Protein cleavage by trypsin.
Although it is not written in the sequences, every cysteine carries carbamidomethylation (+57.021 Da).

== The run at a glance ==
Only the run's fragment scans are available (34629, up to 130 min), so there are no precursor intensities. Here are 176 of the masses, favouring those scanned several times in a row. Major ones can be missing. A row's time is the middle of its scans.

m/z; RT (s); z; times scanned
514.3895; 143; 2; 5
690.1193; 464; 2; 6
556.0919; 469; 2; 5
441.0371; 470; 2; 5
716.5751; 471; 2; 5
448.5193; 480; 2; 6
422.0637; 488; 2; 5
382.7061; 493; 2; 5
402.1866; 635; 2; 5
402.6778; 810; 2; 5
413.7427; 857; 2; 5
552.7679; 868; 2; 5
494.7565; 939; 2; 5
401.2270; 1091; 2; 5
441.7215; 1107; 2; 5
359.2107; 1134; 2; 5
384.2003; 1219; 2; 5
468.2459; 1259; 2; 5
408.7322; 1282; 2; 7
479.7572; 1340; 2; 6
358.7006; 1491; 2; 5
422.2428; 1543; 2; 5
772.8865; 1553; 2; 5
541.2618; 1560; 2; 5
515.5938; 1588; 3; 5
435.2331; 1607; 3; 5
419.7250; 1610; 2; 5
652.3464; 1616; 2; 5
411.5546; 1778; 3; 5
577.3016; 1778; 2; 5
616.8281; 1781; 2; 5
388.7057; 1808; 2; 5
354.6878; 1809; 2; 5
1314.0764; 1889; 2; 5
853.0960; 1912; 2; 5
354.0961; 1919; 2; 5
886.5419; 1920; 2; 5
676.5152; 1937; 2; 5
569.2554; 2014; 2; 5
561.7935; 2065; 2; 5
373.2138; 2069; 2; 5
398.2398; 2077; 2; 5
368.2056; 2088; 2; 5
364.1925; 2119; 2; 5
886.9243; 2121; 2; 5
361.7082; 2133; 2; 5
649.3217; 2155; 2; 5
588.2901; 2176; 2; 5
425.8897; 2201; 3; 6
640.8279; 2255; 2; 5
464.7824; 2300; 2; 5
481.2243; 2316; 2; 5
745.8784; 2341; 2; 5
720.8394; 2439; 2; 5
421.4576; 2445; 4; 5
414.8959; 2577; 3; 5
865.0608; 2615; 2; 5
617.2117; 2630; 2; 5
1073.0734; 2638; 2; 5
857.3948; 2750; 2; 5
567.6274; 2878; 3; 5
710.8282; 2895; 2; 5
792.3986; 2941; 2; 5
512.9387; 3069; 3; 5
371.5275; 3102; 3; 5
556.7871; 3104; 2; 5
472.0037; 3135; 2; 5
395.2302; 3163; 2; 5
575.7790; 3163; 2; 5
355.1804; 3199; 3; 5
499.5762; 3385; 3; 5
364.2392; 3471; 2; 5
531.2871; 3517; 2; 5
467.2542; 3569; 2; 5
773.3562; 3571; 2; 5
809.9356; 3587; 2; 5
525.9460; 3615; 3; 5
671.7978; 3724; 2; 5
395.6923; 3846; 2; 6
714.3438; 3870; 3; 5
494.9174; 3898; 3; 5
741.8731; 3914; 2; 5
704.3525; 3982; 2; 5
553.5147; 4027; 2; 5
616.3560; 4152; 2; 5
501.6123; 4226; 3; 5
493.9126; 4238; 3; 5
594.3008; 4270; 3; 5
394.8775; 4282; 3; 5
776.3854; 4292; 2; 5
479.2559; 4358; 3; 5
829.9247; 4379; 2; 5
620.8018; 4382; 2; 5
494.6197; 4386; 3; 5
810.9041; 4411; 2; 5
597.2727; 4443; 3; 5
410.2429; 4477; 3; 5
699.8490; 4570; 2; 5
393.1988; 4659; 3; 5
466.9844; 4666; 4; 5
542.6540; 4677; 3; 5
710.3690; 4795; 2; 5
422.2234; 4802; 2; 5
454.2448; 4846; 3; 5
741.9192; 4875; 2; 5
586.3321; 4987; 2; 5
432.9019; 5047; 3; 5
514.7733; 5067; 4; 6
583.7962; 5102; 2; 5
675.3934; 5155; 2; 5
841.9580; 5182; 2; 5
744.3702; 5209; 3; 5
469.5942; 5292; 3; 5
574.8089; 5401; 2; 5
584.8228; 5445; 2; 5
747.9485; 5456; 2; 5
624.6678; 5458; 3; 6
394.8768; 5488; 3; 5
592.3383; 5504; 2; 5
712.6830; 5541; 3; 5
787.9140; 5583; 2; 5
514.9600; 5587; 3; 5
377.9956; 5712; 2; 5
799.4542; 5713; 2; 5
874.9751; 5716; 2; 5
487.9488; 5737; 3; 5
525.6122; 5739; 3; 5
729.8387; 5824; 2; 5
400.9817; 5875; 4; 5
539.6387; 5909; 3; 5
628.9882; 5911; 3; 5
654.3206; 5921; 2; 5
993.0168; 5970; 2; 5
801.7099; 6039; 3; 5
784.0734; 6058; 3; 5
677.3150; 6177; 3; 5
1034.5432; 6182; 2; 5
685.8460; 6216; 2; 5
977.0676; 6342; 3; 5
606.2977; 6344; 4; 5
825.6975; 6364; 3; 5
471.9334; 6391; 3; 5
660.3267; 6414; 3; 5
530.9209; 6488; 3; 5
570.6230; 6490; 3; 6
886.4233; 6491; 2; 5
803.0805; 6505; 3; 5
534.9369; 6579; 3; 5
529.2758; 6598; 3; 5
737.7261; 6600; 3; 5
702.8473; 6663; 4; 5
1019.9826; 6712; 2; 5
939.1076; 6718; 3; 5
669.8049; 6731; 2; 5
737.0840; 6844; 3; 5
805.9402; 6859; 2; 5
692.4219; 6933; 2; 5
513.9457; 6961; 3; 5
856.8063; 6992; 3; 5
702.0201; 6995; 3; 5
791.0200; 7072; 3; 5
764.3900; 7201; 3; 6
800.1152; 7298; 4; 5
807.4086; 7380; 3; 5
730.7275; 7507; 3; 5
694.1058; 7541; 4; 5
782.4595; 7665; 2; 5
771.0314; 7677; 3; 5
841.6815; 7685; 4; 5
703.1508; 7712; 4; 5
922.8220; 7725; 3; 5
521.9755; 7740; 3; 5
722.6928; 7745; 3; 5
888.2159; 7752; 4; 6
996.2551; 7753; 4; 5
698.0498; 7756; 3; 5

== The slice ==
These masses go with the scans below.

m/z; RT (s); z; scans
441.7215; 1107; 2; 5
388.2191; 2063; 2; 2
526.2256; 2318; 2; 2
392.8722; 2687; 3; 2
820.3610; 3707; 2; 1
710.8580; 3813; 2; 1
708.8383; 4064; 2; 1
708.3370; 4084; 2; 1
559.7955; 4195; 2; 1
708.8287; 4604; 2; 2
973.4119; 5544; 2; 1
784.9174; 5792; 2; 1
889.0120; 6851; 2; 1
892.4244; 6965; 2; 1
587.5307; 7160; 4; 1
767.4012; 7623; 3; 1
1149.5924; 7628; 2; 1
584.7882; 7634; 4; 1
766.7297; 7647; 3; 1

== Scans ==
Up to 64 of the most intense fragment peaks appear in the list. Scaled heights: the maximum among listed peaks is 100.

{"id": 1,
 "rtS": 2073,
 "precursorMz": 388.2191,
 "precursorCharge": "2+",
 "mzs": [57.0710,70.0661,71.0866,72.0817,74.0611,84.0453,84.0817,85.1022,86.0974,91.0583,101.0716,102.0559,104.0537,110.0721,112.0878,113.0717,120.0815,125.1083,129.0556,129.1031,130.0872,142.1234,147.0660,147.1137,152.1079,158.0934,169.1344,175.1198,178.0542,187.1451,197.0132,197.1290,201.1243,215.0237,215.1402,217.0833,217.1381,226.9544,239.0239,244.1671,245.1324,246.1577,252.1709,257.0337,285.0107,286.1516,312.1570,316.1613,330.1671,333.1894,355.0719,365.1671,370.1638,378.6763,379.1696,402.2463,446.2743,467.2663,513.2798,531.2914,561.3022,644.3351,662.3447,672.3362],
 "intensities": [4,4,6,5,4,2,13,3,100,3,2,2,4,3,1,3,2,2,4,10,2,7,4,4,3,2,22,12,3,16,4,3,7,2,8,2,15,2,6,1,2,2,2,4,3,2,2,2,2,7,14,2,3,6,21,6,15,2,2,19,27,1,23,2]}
Peak annotations: imm T (74.0611) | imm L/I (86.0974) | imm R-NH3 (112.0878) | y1-NH3 (158.0934) | y1 (175.1198) | a2 (187.1451) | b2-H2O (197.1290) | int. LS (201.1243) | b2 (215.1402) | int. TD (217.0833) | y2 (246.1577) | b3-H2O (312.1570) | y3-NH3 (316.1613) | b3 (330.1671) | y3 (333.1894) | y4 (446.2743) | y5 (561.3022) | y6-H2O (644.3351) | y6 (662.3447)
Top candidate: LTDLSAR, firm

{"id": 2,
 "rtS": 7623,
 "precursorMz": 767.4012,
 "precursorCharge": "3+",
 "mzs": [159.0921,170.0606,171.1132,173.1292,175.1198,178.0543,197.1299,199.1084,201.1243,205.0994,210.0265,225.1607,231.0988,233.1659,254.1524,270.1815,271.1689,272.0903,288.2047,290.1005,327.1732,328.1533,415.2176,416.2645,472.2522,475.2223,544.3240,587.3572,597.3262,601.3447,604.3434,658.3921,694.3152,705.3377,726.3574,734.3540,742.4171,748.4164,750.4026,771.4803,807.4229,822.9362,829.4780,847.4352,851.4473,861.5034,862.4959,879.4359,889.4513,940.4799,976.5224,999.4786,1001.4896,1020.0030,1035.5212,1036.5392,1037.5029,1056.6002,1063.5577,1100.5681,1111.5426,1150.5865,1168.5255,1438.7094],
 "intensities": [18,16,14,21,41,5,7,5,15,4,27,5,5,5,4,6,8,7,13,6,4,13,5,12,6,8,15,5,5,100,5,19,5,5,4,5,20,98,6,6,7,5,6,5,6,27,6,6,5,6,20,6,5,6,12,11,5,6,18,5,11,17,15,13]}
Peak annotations: b2 (171.1132) | int. LS-CO (173.1292) | y1 (175.1198) | int. VP (197.1299) | int. PT (199.1084) | int. LS (201.1243) | int. FG (205.0994) | int. TE (231.0988) | int. GVP (254.1524) | b3 (270.1815) | int. SSD-H2O (272.0903) | y2 (288.2047) | int. SSD (290.1005) | int. PTE (328.1533) | y3 (416.2645) | int. PTEF (475.2223) | y4 (544.3240) | b6 (597.3262) | y5 (601.3447) | y6 (748.4164) | y15(2+) (851.4473) | y7 (861.5034) | y8 (976.5224) | b10 (1035.5212) | y9 (1063.5577) | y10 (1150.5865)
Top candidate: LGVPTEFFSGLSSDLFGQQIR picked at isotope +2, firm

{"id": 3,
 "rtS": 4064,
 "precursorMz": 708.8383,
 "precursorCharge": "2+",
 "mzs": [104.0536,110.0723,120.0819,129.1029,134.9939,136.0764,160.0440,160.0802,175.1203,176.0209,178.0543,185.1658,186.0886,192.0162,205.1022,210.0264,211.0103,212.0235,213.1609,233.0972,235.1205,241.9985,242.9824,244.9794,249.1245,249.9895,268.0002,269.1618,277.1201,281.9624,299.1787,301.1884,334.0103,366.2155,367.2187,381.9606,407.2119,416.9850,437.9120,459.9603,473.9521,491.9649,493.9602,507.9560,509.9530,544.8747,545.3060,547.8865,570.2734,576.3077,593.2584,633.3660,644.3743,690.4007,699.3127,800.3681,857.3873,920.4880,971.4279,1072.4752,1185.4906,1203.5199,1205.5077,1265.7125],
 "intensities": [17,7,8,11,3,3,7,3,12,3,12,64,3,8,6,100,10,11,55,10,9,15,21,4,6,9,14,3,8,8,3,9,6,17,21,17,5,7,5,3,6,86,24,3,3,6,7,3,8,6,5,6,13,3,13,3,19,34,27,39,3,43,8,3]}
Peak annotations: imm M (104.0536) | imm Y (136.0764) | y1 (175.1203) | a2 (185.1658) | b2 (213.1609) | y3 (407.2119) | y4 (570.2734) | y10-H2O(2+) (593.2584) | y5 (699.3127) | y6 (800.3681) | y7 (857.3873) | y8 (971.4279) | y9 (1072.4752) | y10-H2O (1185.4906) | y10 (1203.5199)
Top candidate: IVMTNGTEYMTR picked at isotope +1, firm

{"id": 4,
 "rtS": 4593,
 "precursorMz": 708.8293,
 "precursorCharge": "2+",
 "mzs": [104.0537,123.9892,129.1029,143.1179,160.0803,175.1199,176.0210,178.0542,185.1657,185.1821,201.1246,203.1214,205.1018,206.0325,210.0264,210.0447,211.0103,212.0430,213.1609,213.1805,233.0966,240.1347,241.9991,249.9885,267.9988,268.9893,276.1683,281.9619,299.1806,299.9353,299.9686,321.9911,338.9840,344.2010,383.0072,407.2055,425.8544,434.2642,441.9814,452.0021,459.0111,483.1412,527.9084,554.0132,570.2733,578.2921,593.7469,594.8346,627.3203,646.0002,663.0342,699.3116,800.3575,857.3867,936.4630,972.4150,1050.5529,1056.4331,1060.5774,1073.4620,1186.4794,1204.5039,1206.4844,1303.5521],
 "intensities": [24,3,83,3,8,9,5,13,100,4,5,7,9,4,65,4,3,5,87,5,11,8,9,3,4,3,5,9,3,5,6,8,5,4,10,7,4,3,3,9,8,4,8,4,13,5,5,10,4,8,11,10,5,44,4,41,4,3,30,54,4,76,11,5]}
Peak annotations: imm M (104.0537) | y1 (175.1199) | a2 (185.1657) | int. MT-CO (205.1018) | b2 (213.1609) | int. MT (233.0966) | y2 (276.1683) | b3 (344.2010) | y3 (407.2055) | y4 (570.2733) | y10-H2O(2+) (593.7469) | y5 (699.3116) | y6 (800.3575) | y7 (857.3867) | y8 (972.4150) | y9-NH3 (1056.4331) | y9 (1073.4620) | y10 (1204.5039)
Top candidate: IVMTN(+0.98)GTEYMTR, firm

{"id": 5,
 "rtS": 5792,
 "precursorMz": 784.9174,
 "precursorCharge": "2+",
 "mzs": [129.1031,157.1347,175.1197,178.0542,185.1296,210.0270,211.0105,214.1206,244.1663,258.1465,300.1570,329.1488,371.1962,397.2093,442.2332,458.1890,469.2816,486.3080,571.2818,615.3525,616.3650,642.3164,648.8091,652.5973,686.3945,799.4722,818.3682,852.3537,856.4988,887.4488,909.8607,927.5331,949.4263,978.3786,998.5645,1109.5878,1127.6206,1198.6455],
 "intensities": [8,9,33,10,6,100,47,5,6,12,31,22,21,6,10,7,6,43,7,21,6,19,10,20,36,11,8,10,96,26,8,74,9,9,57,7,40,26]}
Peak annotations: a2 (157.1347) | y1 (175.1197) | b2 (185.1296) | b3 (300.1570) | int. EAAG (329.1488) | b4 (371.1962) | b5 (442.2332) | y4-NH3 (469.2816) | y4 (486.3080) | b6 (571.2818) | y5 (615.3525) | b7 (642.3164) | y6 (686.3945) | y7 (799.4722) | y8 (856.4988) | y9 (927.5331) | y10 (998.5645) | y11-H2O (1109.5878) | y11 (1127.6206) | y12 (1198.6455)
Top candidate: ALDAAEAAGLAEPLTR, firm

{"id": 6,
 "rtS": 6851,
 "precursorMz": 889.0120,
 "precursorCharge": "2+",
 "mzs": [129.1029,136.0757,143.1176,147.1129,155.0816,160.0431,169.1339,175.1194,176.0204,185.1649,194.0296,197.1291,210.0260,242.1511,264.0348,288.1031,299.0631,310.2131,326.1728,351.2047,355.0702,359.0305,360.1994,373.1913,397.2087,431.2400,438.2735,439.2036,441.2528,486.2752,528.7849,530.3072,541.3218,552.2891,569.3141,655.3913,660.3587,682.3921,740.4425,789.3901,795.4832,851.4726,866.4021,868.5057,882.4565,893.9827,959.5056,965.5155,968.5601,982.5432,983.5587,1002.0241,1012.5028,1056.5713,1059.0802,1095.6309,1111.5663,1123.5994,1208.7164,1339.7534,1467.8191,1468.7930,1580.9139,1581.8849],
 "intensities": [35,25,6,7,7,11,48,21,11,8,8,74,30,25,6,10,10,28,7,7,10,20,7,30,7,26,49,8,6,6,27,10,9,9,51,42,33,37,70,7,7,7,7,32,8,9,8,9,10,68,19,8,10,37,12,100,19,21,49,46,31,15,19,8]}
Peak annotations: a2 (169.1339) | y1 (175.1194) | b2 (197.1291) | int. LQ (242.1511) | b3 (310.2131) | y3 (360.1994) | int. LQM (373.1913) | y4 (431.2400) | b4 (438.2735) | int. LQMI (486.2752) | y5 (530.3072) | a5 (541.3218) | b5-NH3 (552.2891) | b5 (569.3141) | b6 (682.3921) | y7 (740.4425) | b7 (795.4832) | y8-NH3 (851.4726) | y8 (868.5057) | y9-NH3 (965.5155) | y9 (982.5432) | y10 (1095.6309) | y11 (1208.7164) | y12 (1339.7534) | y13 (1467.8191) | y14 (1580.9139)
Top candidate: PVLQMILNQPIVAANR, firm

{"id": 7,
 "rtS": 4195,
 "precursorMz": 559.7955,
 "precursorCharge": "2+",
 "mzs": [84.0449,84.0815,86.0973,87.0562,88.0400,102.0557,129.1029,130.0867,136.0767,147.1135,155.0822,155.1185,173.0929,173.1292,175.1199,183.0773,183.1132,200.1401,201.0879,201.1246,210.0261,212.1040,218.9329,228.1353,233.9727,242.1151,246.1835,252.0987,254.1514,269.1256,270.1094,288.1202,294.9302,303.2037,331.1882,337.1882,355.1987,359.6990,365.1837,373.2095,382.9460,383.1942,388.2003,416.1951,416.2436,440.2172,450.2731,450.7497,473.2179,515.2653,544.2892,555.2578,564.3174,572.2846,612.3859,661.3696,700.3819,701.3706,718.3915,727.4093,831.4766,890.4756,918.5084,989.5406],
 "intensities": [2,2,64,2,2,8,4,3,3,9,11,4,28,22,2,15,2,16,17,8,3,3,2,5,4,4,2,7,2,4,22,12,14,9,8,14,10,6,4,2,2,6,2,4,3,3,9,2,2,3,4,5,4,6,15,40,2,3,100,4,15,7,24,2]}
Peak annotations: imm E-H2O (84.0449) | imm K-NH3 (84.0815) | imm L/I (86.0973) | imm N (87.0562) | a1 (102.0557) | y1-H2O (129.1029) | y1-NH3 (130.0867) | y1 (147.1135) | int. GP (155.0822) | a2 (173.0929) | int. SL-CO (173.1292) | b2-H2O (183.0773) | int. SL-H2O (183.1132) | b2 (201.0879) | int. SL (201.1246) | int. PN (212.1040) | y2 (246.1835) | int. GPN (269.1256) | b3-H2O (270.1094) | b3 (288.1202) | y3 (303.2037) | y6(2+) (331.1882) | int. SLGP (355.1987) | y7(2+) (359.6990) | b4-H2O (383.1942) | int. GPNF (416.1951) | y8(2+) (416.2436) | b5-H2O (440.2172) | y4 (450.2731) | y9-H2O(2+) (450.7497) | int. PNFGV (515.2653) | y5 (564.3174) | y6 (661.3696) | y7-NH3 (701.3706) | y7 (718.3915) | y8 (831.4766) | y9 (918.5084) | y10 (989.5406)
Top candidate: EASLGPNFGVK, firm

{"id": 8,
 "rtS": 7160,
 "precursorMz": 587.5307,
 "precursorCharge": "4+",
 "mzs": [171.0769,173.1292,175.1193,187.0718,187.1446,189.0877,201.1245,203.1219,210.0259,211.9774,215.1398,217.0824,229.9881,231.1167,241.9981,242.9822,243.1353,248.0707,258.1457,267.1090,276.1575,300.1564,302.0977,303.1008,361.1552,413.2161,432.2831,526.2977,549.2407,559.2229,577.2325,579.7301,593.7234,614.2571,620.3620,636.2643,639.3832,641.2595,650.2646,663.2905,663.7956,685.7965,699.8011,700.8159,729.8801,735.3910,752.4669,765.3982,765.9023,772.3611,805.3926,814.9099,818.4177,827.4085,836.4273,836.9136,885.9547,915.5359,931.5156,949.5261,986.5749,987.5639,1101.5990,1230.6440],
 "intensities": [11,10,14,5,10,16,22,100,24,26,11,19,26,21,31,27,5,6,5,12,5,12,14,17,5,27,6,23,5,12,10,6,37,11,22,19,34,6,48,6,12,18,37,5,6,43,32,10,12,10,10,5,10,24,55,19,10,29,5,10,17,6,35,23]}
Peak annotations: no ion series assigned
Top candidate: not identified
Several fragments fit a peptide of similar m/z: MVADLEDAYILLHEK, charge 3, m/z 587.30; its peaks: b2 (231.1167) | y2 (276.1575) | y3 (413.2161) | y4 (526.2977) | y5 (639.3832) | y6 (752.4669) | y7 (915.5359) | y9 (1101.5990) | y10 (1230.6440)

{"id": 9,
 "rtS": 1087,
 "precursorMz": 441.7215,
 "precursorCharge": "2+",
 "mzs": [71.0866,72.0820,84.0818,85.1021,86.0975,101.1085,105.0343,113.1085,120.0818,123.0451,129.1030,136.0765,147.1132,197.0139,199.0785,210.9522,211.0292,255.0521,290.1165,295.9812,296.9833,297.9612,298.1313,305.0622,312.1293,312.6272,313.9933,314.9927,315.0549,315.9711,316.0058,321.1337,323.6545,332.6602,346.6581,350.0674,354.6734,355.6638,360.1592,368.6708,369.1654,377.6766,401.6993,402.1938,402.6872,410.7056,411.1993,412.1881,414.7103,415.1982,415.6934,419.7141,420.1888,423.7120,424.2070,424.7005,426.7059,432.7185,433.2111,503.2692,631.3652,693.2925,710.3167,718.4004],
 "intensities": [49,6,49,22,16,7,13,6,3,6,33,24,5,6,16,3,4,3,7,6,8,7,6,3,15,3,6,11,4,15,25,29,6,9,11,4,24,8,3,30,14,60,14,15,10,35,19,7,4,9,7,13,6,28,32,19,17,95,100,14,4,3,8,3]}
Peak annotations: no ion series assigned
Top candidate: unidentified

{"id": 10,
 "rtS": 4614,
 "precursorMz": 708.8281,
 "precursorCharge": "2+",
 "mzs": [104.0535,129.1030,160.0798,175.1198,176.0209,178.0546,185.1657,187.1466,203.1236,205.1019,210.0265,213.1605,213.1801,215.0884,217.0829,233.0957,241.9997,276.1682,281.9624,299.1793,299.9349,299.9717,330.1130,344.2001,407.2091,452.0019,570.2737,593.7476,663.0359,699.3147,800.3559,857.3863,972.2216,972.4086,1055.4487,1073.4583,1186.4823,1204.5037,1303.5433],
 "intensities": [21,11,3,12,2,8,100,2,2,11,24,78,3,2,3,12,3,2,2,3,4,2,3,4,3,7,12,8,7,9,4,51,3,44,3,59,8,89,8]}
Same precursor as scan 4 and at about the same time. Shared peaks include that scan's y3, y4, y5, y6, y7, y8, y9 and y10.
Peak annotations: imm M (104.0535) | y1 (175.1198) | a2 (185.1657) | int. MT-CO (205.1019) | b2 (213.1605) | int. TN(+0.98) (217.0829) | int. MT (233.0957) | y2 (276.1682) | b3 (344.2001) | y3 (407.2091) | y4 (570.2737) | y10-H2O(2+) (593.7476) | y5 (699.3147) | y6 (800.3559) | y7 (857.3863) | y8 (972.4086) | y9-H2O (1055.4487) | y9 (1073.4583) | y10-H2O (1186.4823) | y10 (1204.5037)
Top candidate: IVMTN(+0.98)GTEYMTR, firm

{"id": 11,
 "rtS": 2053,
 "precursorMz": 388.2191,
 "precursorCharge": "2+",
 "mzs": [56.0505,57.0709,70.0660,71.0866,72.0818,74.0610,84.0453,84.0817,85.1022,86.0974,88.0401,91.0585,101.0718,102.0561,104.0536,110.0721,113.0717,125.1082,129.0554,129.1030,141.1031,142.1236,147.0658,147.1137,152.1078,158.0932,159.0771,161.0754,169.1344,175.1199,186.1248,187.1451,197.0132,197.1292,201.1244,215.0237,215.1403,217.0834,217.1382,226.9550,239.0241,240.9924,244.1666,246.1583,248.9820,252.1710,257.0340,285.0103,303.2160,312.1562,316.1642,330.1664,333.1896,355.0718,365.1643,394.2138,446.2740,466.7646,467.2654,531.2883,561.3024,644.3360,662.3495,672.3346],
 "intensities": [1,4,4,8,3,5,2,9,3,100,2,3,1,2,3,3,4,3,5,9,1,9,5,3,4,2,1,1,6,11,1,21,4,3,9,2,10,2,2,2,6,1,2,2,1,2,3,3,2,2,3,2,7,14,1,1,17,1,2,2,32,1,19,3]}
Same precursor as scan 1 and at about the same time. Recurring here: that scan's b2, b3, y1, y2, y3, y4, y5 and y6.
Peak annotations: imm T (74.0610) | imm L/I (86.0974) | imm D (88.0401) | y1-NH3 (158.0932) | int. SA (159.0771) | y1 (175.1199) | a2 (187.1451) | b2-H2O (197.1292) | int. LS (201.1244) | b2 (215.1403) | int. TD (217.0834) | y2 (246.1583) | b3-H2O (312.1562) | y3-NH3 (316.1642) | b3 (330.1664) | y3 (333.1896) | y4 (446.2740) | y5 (561.3024) | y6-H2O (644.3360) | y6 (662.3495)
Top candidate: LTDLSAR, firm

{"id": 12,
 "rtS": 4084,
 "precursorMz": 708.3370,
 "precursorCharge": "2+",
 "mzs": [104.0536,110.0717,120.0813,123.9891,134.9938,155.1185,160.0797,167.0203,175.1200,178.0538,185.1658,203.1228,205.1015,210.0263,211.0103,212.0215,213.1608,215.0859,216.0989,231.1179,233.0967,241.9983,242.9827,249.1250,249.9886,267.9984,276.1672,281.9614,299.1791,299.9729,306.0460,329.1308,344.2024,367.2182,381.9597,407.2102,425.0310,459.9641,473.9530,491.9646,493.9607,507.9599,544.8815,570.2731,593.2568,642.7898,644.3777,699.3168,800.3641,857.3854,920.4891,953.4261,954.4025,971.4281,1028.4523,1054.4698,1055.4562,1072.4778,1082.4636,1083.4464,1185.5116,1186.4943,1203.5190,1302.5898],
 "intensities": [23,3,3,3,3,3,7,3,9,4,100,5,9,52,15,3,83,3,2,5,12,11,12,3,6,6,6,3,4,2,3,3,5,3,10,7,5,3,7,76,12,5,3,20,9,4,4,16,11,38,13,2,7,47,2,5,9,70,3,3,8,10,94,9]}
Relative to scan 10, the neutral mass is about 0.98 Da lighter. Shared peaks include that scan's b3, y1, y2, y3, y4, y5, y6 and y7. Moved by the same mass: that scan's y8 to 971.4281, y9 to 1072.4778, y10 to 1203.5190.
Peak annotations: imm M (104.0536) | y1 (175.1200) | a2 (185.1658) | int. VM-CO (203.1228) | int. MT-CO (205.1015) | b2 (213.1608) | int. MT-H2O (215.0859) | int. TN (216.0989) | int. VM (231.1179) | int. MT (233.0967) | y2 (276.1672) | b3 (344.2024) | y3 (407.2102) | y4 (570.2731) | y10-H2O(2+) (593.2568) | y11-H2O(2+) (642.7898) | y5 (699.3168) | y6 (800.3641) | y7 (857.3854) | y8-H2O (953.4261) | y8-NH3 (954.4025) | y8 (971.4281) | y9-H2O (1054.4698) | y9-NH3 (1055.4562) | y9 (1072.4778) | y10-H2O (1185.5116) | y10-NH3 (1186.4943) | y10 (1203.5190) | y11 (1302.5898)
Top candidate: IVMTNGTEYMTR, firm

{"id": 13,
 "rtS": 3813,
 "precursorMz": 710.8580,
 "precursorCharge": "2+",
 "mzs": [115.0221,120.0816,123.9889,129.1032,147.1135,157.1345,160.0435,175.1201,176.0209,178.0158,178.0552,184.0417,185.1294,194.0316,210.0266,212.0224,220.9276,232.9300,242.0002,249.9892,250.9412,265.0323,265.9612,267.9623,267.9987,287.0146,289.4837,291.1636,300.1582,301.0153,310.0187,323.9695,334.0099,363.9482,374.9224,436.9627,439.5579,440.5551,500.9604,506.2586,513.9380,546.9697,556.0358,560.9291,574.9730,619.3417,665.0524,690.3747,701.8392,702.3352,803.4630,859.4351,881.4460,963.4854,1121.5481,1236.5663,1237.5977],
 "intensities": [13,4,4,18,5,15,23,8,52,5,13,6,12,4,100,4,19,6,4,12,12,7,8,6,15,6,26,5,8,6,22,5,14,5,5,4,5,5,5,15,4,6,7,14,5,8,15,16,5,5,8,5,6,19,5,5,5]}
Peak annotations: y1-H2O (129.1032) | y1 (147.1135) | a2 (157.1345) | b2 (185.1294) | y3 (291.1636) | b3 (300.1582) | y5 (506.2586) | y6 (619.3417) | y7 (690.3747) | p-NH3(2+) (702.3352) | y8 (803.4630) | y9 (963.4854) | y11 (1121.5481) | y12 (1236.5663)
Top candidate: LADSACLAISQSGK, firm

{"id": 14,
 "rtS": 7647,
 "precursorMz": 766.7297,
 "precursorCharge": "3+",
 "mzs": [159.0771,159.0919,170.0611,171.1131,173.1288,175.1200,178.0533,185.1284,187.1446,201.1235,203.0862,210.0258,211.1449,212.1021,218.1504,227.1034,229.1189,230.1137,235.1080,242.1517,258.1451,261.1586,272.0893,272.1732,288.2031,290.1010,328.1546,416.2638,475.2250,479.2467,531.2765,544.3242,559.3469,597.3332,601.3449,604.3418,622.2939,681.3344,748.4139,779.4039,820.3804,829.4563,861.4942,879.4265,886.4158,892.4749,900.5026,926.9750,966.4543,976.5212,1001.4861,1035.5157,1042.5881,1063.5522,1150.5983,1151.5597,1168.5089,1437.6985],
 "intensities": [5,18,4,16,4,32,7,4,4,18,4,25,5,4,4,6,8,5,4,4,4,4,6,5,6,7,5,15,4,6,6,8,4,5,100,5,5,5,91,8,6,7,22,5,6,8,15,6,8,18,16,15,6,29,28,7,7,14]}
Peak annotations: b2 (171.1131) | int. LS-CO (173.1288) | y1 (175.1200) | int. LS (201.1235) | int. DL (229.1189) | int. FS (235.1080) | int. QI (242.1517) | int. SGL (258.1451) | int. LF (261.1586) | int. SSD-H2O (272.0893) | y2 (288.2031) | int. SSD (290.1010) | int. PTE (328.1546) | y3 (416.2638) | int. PTEF (475.2250) | y4 (544.3242) | b6 (597.3332) | y5 (601.3449) | int. PTEFF (622.2939) | y6 (748.4139) | y7 (861.4942) | y8 (976.5212) | b10 (1035.5157) | y9 (1063.5522) | y10 (1150.5983) | b14 (1437.6985)
Top candidate: LGVPTEFFSGLSSDLFGQQIR, firm

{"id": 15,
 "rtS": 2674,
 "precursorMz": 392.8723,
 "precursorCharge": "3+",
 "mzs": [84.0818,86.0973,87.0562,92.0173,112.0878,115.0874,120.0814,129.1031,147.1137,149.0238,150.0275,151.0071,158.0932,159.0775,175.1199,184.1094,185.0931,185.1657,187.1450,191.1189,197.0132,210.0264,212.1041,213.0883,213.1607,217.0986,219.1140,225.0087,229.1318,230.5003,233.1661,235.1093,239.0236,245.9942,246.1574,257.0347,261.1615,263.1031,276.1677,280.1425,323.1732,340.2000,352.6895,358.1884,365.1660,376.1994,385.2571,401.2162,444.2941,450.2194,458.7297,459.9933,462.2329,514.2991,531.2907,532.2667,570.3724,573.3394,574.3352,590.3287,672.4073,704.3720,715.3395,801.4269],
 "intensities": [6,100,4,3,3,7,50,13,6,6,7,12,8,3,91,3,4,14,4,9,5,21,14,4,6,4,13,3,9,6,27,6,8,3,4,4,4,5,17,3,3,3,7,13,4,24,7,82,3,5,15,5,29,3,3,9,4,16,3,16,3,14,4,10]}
Peak annotations: imm K-NH3 (84.0818) | imm L/I (86.0973) | imm N (87.0562) | imm R-NH3 (112.0878) | imm F (120.0814) | y1-NH3 (158.0932) | y1 (175.1199) | int. PN-CO (184.1094) | int. DP-CO (185.0931) | int. PN (212.1041) | int. DP (213.0883) | a2 (233.1661) | int. FD-CO (235.1093) | b2 (261.1615) | int. FD (263.1031) | y2 (276.1677) | int. PNK (340.2000) | y6(2+) (352.6895) | y7(2+) (401.2162) | y8-NH3(2+) (450.2194) | y8(2+) (458.7297) | y4 (462.2329) | y9(2+) (532.2667) | y5 (590.3287) | y6 (704.3720) | y7 (801.4269)
Top candidate: LFDPNKGETR, firm

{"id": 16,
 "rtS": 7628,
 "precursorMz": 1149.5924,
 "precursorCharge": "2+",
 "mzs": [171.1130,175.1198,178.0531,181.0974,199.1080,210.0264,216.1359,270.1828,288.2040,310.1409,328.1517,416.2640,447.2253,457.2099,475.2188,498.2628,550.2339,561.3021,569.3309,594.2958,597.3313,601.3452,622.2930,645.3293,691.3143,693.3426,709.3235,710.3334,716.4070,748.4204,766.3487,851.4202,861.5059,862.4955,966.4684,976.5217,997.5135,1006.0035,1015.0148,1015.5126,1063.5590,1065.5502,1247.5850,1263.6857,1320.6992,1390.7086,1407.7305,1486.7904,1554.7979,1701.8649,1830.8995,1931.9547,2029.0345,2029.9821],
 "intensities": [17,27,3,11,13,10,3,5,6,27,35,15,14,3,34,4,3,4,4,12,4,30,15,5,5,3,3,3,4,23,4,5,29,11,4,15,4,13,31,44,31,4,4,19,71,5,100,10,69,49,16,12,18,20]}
Same neutral mass as scan 14, at another charge and at about the same time. The peaks in common include scan 14's y1, y2, y3, y5, y6, y7, y8 and y9.
Peak annotations: b2 (171.1130) | y1 (175.1198) | int. PT-H2O (181.0974) | int. PT (199.1080) | b3 (270.1828) | y2 (288.2040) | int. PTE-H2O (310.1409) | int. PTE (328.1517) | y3 (416.2640) | int. PTEF (475.2188) | a6 (569.3309) | b6 (597.3313) | y5 (601.3452) | int. PTEFF (622.2930) | int. PTEFFS (709.3235) | y6 (748.4204) | y15(2+) (851.4202) | y7 (861.5059) | y17(2+) (966.4684) | y8 (976.5217) | y18-H2O(2+) (1006.0035) | y18(2+) (1015.0148) | y18(2+) 13C (1015.5126) | y9 (1063.5590) | y11 (1263.6857) | y12 (1320.6992) | y13-NH3 (1390.7086) | y13 (1407.7305) | y14 (1554.7979) | y15 (1701.8649) | y16 (1830.8995) | y17 (1931.9547) | y18 (2029.0345)
Top candidate: LGVPTEFFSGLSSDLFGQQIR, firm

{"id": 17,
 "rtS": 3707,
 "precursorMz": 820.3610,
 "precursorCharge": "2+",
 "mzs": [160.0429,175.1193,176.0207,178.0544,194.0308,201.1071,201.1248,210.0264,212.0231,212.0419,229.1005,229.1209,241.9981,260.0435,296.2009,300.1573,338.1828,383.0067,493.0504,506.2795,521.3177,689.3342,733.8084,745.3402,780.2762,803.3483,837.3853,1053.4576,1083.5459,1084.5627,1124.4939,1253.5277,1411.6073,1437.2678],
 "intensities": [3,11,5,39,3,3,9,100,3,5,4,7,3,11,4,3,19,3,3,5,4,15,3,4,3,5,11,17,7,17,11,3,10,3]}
Peak annotations: y1 (175.1193) | a2 (201.1248) | b2 (229.1209) | y4 (506.2795) | b8 (803.3483) | y7 (837.3853) | y9 (1053.4576) | y10 (1124.4939) | y11 (1253.5277) | y13 (1411.6073)
Top candidate: VEGTEASESEDMSLR, firm

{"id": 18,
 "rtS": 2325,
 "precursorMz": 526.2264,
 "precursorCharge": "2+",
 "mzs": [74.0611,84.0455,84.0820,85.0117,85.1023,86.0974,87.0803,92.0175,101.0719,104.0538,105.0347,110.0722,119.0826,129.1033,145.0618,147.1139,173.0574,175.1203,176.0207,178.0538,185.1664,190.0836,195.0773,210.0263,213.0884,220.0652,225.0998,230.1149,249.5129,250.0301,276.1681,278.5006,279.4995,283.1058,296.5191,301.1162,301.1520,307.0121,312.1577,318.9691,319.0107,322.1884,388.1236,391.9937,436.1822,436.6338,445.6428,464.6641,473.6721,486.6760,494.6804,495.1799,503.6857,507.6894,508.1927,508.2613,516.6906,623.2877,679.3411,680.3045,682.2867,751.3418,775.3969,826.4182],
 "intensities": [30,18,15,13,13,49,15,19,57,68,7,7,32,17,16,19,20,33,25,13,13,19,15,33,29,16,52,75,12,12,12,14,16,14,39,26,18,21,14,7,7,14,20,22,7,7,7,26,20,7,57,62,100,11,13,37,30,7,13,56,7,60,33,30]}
Peak annotations: imm E-H2O (84.0455) | imm Q (101.0719) | a2 (145.0618) | b2 (173.0574) | y1 (175.1203) | b3-H2O (283.1058) | b3 (301.1162) | y2 (322.1884) | y4 (508.2613) | y5 (623.2877) | y6 (680.3045) | y7 (751.3418)
Top candidate: DGQAGDGEFR, firm

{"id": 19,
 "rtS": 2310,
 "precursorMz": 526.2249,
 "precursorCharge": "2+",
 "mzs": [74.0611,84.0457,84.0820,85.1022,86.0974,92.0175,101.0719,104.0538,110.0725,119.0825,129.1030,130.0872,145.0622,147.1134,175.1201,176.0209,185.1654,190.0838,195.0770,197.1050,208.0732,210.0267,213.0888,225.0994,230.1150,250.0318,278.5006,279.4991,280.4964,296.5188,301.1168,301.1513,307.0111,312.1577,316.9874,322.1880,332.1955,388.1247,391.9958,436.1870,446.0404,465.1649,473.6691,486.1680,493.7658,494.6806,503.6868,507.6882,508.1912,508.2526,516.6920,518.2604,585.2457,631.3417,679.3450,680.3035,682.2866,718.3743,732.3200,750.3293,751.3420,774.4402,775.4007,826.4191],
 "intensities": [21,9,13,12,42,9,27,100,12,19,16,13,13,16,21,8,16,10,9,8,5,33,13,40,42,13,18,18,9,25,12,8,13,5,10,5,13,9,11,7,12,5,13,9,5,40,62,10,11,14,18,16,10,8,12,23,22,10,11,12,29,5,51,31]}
The same precursor as scan 18 and at about the same time. Shared peaks include scan 18's b3, y1, y2, y4, y6 and y7.
Peak annotations: imm E-H2O (84.0457) | imm Q (101.0719) | a2 (145.0622) | y1 (175.1201) | b3 (301.1168) | y2 (322.1880) | y4 (508.2526) | y6 (680.3035) | y7 (751.3420)
Top candidate: DGQAGDGEFR, good
Further peaks fit a co-eluting peptide: SGMGSLADGQK, charge 2, m/z 525.75; its peaks: y1 (147.1134) | y3 (332.1955) | y5 (518.2604) | y6 (631.3417) | y7 (718.3743) | y8 (775.4007)

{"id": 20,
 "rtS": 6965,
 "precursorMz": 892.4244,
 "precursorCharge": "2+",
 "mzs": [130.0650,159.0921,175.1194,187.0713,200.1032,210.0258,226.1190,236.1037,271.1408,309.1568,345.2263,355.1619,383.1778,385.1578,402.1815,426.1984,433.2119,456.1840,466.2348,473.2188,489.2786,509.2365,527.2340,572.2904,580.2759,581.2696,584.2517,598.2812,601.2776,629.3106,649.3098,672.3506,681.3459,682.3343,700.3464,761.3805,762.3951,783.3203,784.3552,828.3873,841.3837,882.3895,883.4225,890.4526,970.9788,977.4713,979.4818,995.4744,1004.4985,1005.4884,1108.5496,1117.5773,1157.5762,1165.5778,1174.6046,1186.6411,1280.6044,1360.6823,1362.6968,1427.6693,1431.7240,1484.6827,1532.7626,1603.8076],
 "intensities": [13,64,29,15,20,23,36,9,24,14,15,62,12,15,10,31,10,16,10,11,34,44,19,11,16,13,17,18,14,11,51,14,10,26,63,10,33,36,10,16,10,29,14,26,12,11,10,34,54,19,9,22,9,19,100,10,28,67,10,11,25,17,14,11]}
Peak annotations: b2 (187.0713) | y4 (466.2348) | y5 (581.2696) | y7 (783.3203) | y8 (882.3895) | p-H2O(2+) (883.4225) | y9-H2O (977.4713) | y9 (995.4744) | y10 (1108.5496) | y11 (1165.5778) | y12 (1280.6044) | y13 (1427.6693) | y14 (1484.6827)
Top candidate: GEIGFDGLLVSDDTSMK, firm

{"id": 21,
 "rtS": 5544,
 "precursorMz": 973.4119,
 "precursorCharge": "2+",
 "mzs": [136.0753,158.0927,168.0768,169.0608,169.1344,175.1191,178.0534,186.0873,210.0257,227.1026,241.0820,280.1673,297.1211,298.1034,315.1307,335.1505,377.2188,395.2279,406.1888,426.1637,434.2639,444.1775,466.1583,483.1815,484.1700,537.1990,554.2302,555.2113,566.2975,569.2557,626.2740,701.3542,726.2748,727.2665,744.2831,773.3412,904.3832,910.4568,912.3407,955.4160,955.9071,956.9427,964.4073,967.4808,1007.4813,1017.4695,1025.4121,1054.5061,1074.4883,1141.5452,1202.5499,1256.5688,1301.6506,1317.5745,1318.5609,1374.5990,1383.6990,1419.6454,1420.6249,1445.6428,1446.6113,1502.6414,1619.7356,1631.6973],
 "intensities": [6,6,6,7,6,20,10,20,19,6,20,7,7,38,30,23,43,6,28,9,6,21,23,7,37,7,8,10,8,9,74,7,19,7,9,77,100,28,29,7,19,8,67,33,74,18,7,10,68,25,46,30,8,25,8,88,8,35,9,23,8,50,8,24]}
Peak annotations: imm Y (136.0753) | a2 (158.0927) | b2-H2O (168.0768) | b2-NH3 (169.0608) | y1 (175.1191) | b2 (186.0873) | b3-H2O (297.1211) | b3-NH3 (298.1034) | b3 (315.1307) | y2 (335.1505) | y3 (406.1888) | b4-H2O (426.1637) | b4 (444.1775) | b5-H2O (483.1815) | b5-NH3 (484.1700) | b6-NH3 (555.2113) | y4 (569.2557) | y5 (626.2740) | b8-H2O (726.2748) | b8 (744.2831) | y6 (773.3412) | y7 (904.3832) | b10-NH3 (912.3407) | p-H2O(2+) (964.4073) | y8 (1017.4695) | b11-NH3 (1025.4121) | y9 (1074.4883) | y10 (1202.5499) | y11 (1317.5745) | y12 (1374.5990) | y13 (1445.6428) | y15 (1631.6973)
Top candidate: QGEEGAGDQGIMFGYACR, firm

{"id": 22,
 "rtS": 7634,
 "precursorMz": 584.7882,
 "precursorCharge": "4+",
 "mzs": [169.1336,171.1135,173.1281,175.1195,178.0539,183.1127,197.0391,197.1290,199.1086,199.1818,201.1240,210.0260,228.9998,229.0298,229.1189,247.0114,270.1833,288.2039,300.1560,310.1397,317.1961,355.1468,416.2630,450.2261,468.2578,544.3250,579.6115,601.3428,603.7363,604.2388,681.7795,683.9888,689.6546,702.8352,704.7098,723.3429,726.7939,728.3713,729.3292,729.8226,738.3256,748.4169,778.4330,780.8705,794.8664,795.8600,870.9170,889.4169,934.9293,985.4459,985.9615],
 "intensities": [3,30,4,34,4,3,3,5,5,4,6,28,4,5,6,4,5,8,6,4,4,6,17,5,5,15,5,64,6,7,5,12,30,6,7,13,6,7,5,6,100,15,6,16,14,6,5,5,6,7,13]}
Against scan 16, the neutral mass is about 37.95 Da heavier. The peaks in common include that scan's b2, b3, y1, y2, y3, y5 and y6. Moved by the same mass, divided by the ion's charge: scan 16's y17(2+) to 985.4459.
Peak annotations: b2 (171.1135) | y1 (175.1195) | b3 (270.1833) | y2 (288.2039) | y3 (416.2630) | y4 (544.3250) | y5 (601.3428) | y13(2+) (723.3429) | y6 (748.4169) | y16(2+) (934.9293) | y17(2+) (985.4459)
Top candidate: LGVPTEFFSGLSSDLFGQQIR and a potassium ion in place of a proton (+37.956 Da), position not fixed by the fragments, good

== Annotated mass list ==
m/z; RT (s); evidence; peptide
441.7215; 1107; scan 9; unknown
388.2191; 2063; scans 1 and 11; LTDLSAR
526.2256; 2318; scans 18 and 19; DGQAGDGEFR
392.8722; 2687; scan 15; LFDPNKGETR
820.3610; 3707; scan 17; VEGTEASESEDMSLR
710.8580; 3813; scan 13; LADSACLAISQSGK
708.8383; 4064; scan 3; IVMTNGTEYMTR picked at isotope +1
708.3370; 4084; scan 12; IVMTNGTEYMTR
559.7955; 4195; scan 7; EASLGPNFGVK
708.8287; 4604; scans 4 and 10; IVMTN(+0.98)GTEYMTR
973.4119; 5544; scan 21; QGEEGAGDQGIMFGYACR
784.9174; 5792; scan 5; ALDAAEAAGLAEPLTR
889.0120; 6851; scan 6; PVLQMILNQPIVAANR
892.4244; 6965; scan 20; GEIGFDGLLVSDDTSMK
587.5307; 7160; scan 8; unknown
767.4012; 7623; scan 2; LGVPTEFFSGLSSDLFGQQIR picked at isotope +2
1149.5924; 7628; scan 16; LGVPTEFFSGLSSDLFGQQIR
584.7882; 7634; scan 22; LGVPTEFFSGLSSDLFGQQIR + a potassium ion in place of a proton (+37.956 Da) (site open)
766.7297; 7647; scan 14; LGVPTEFFSGLSSDLFGQQIR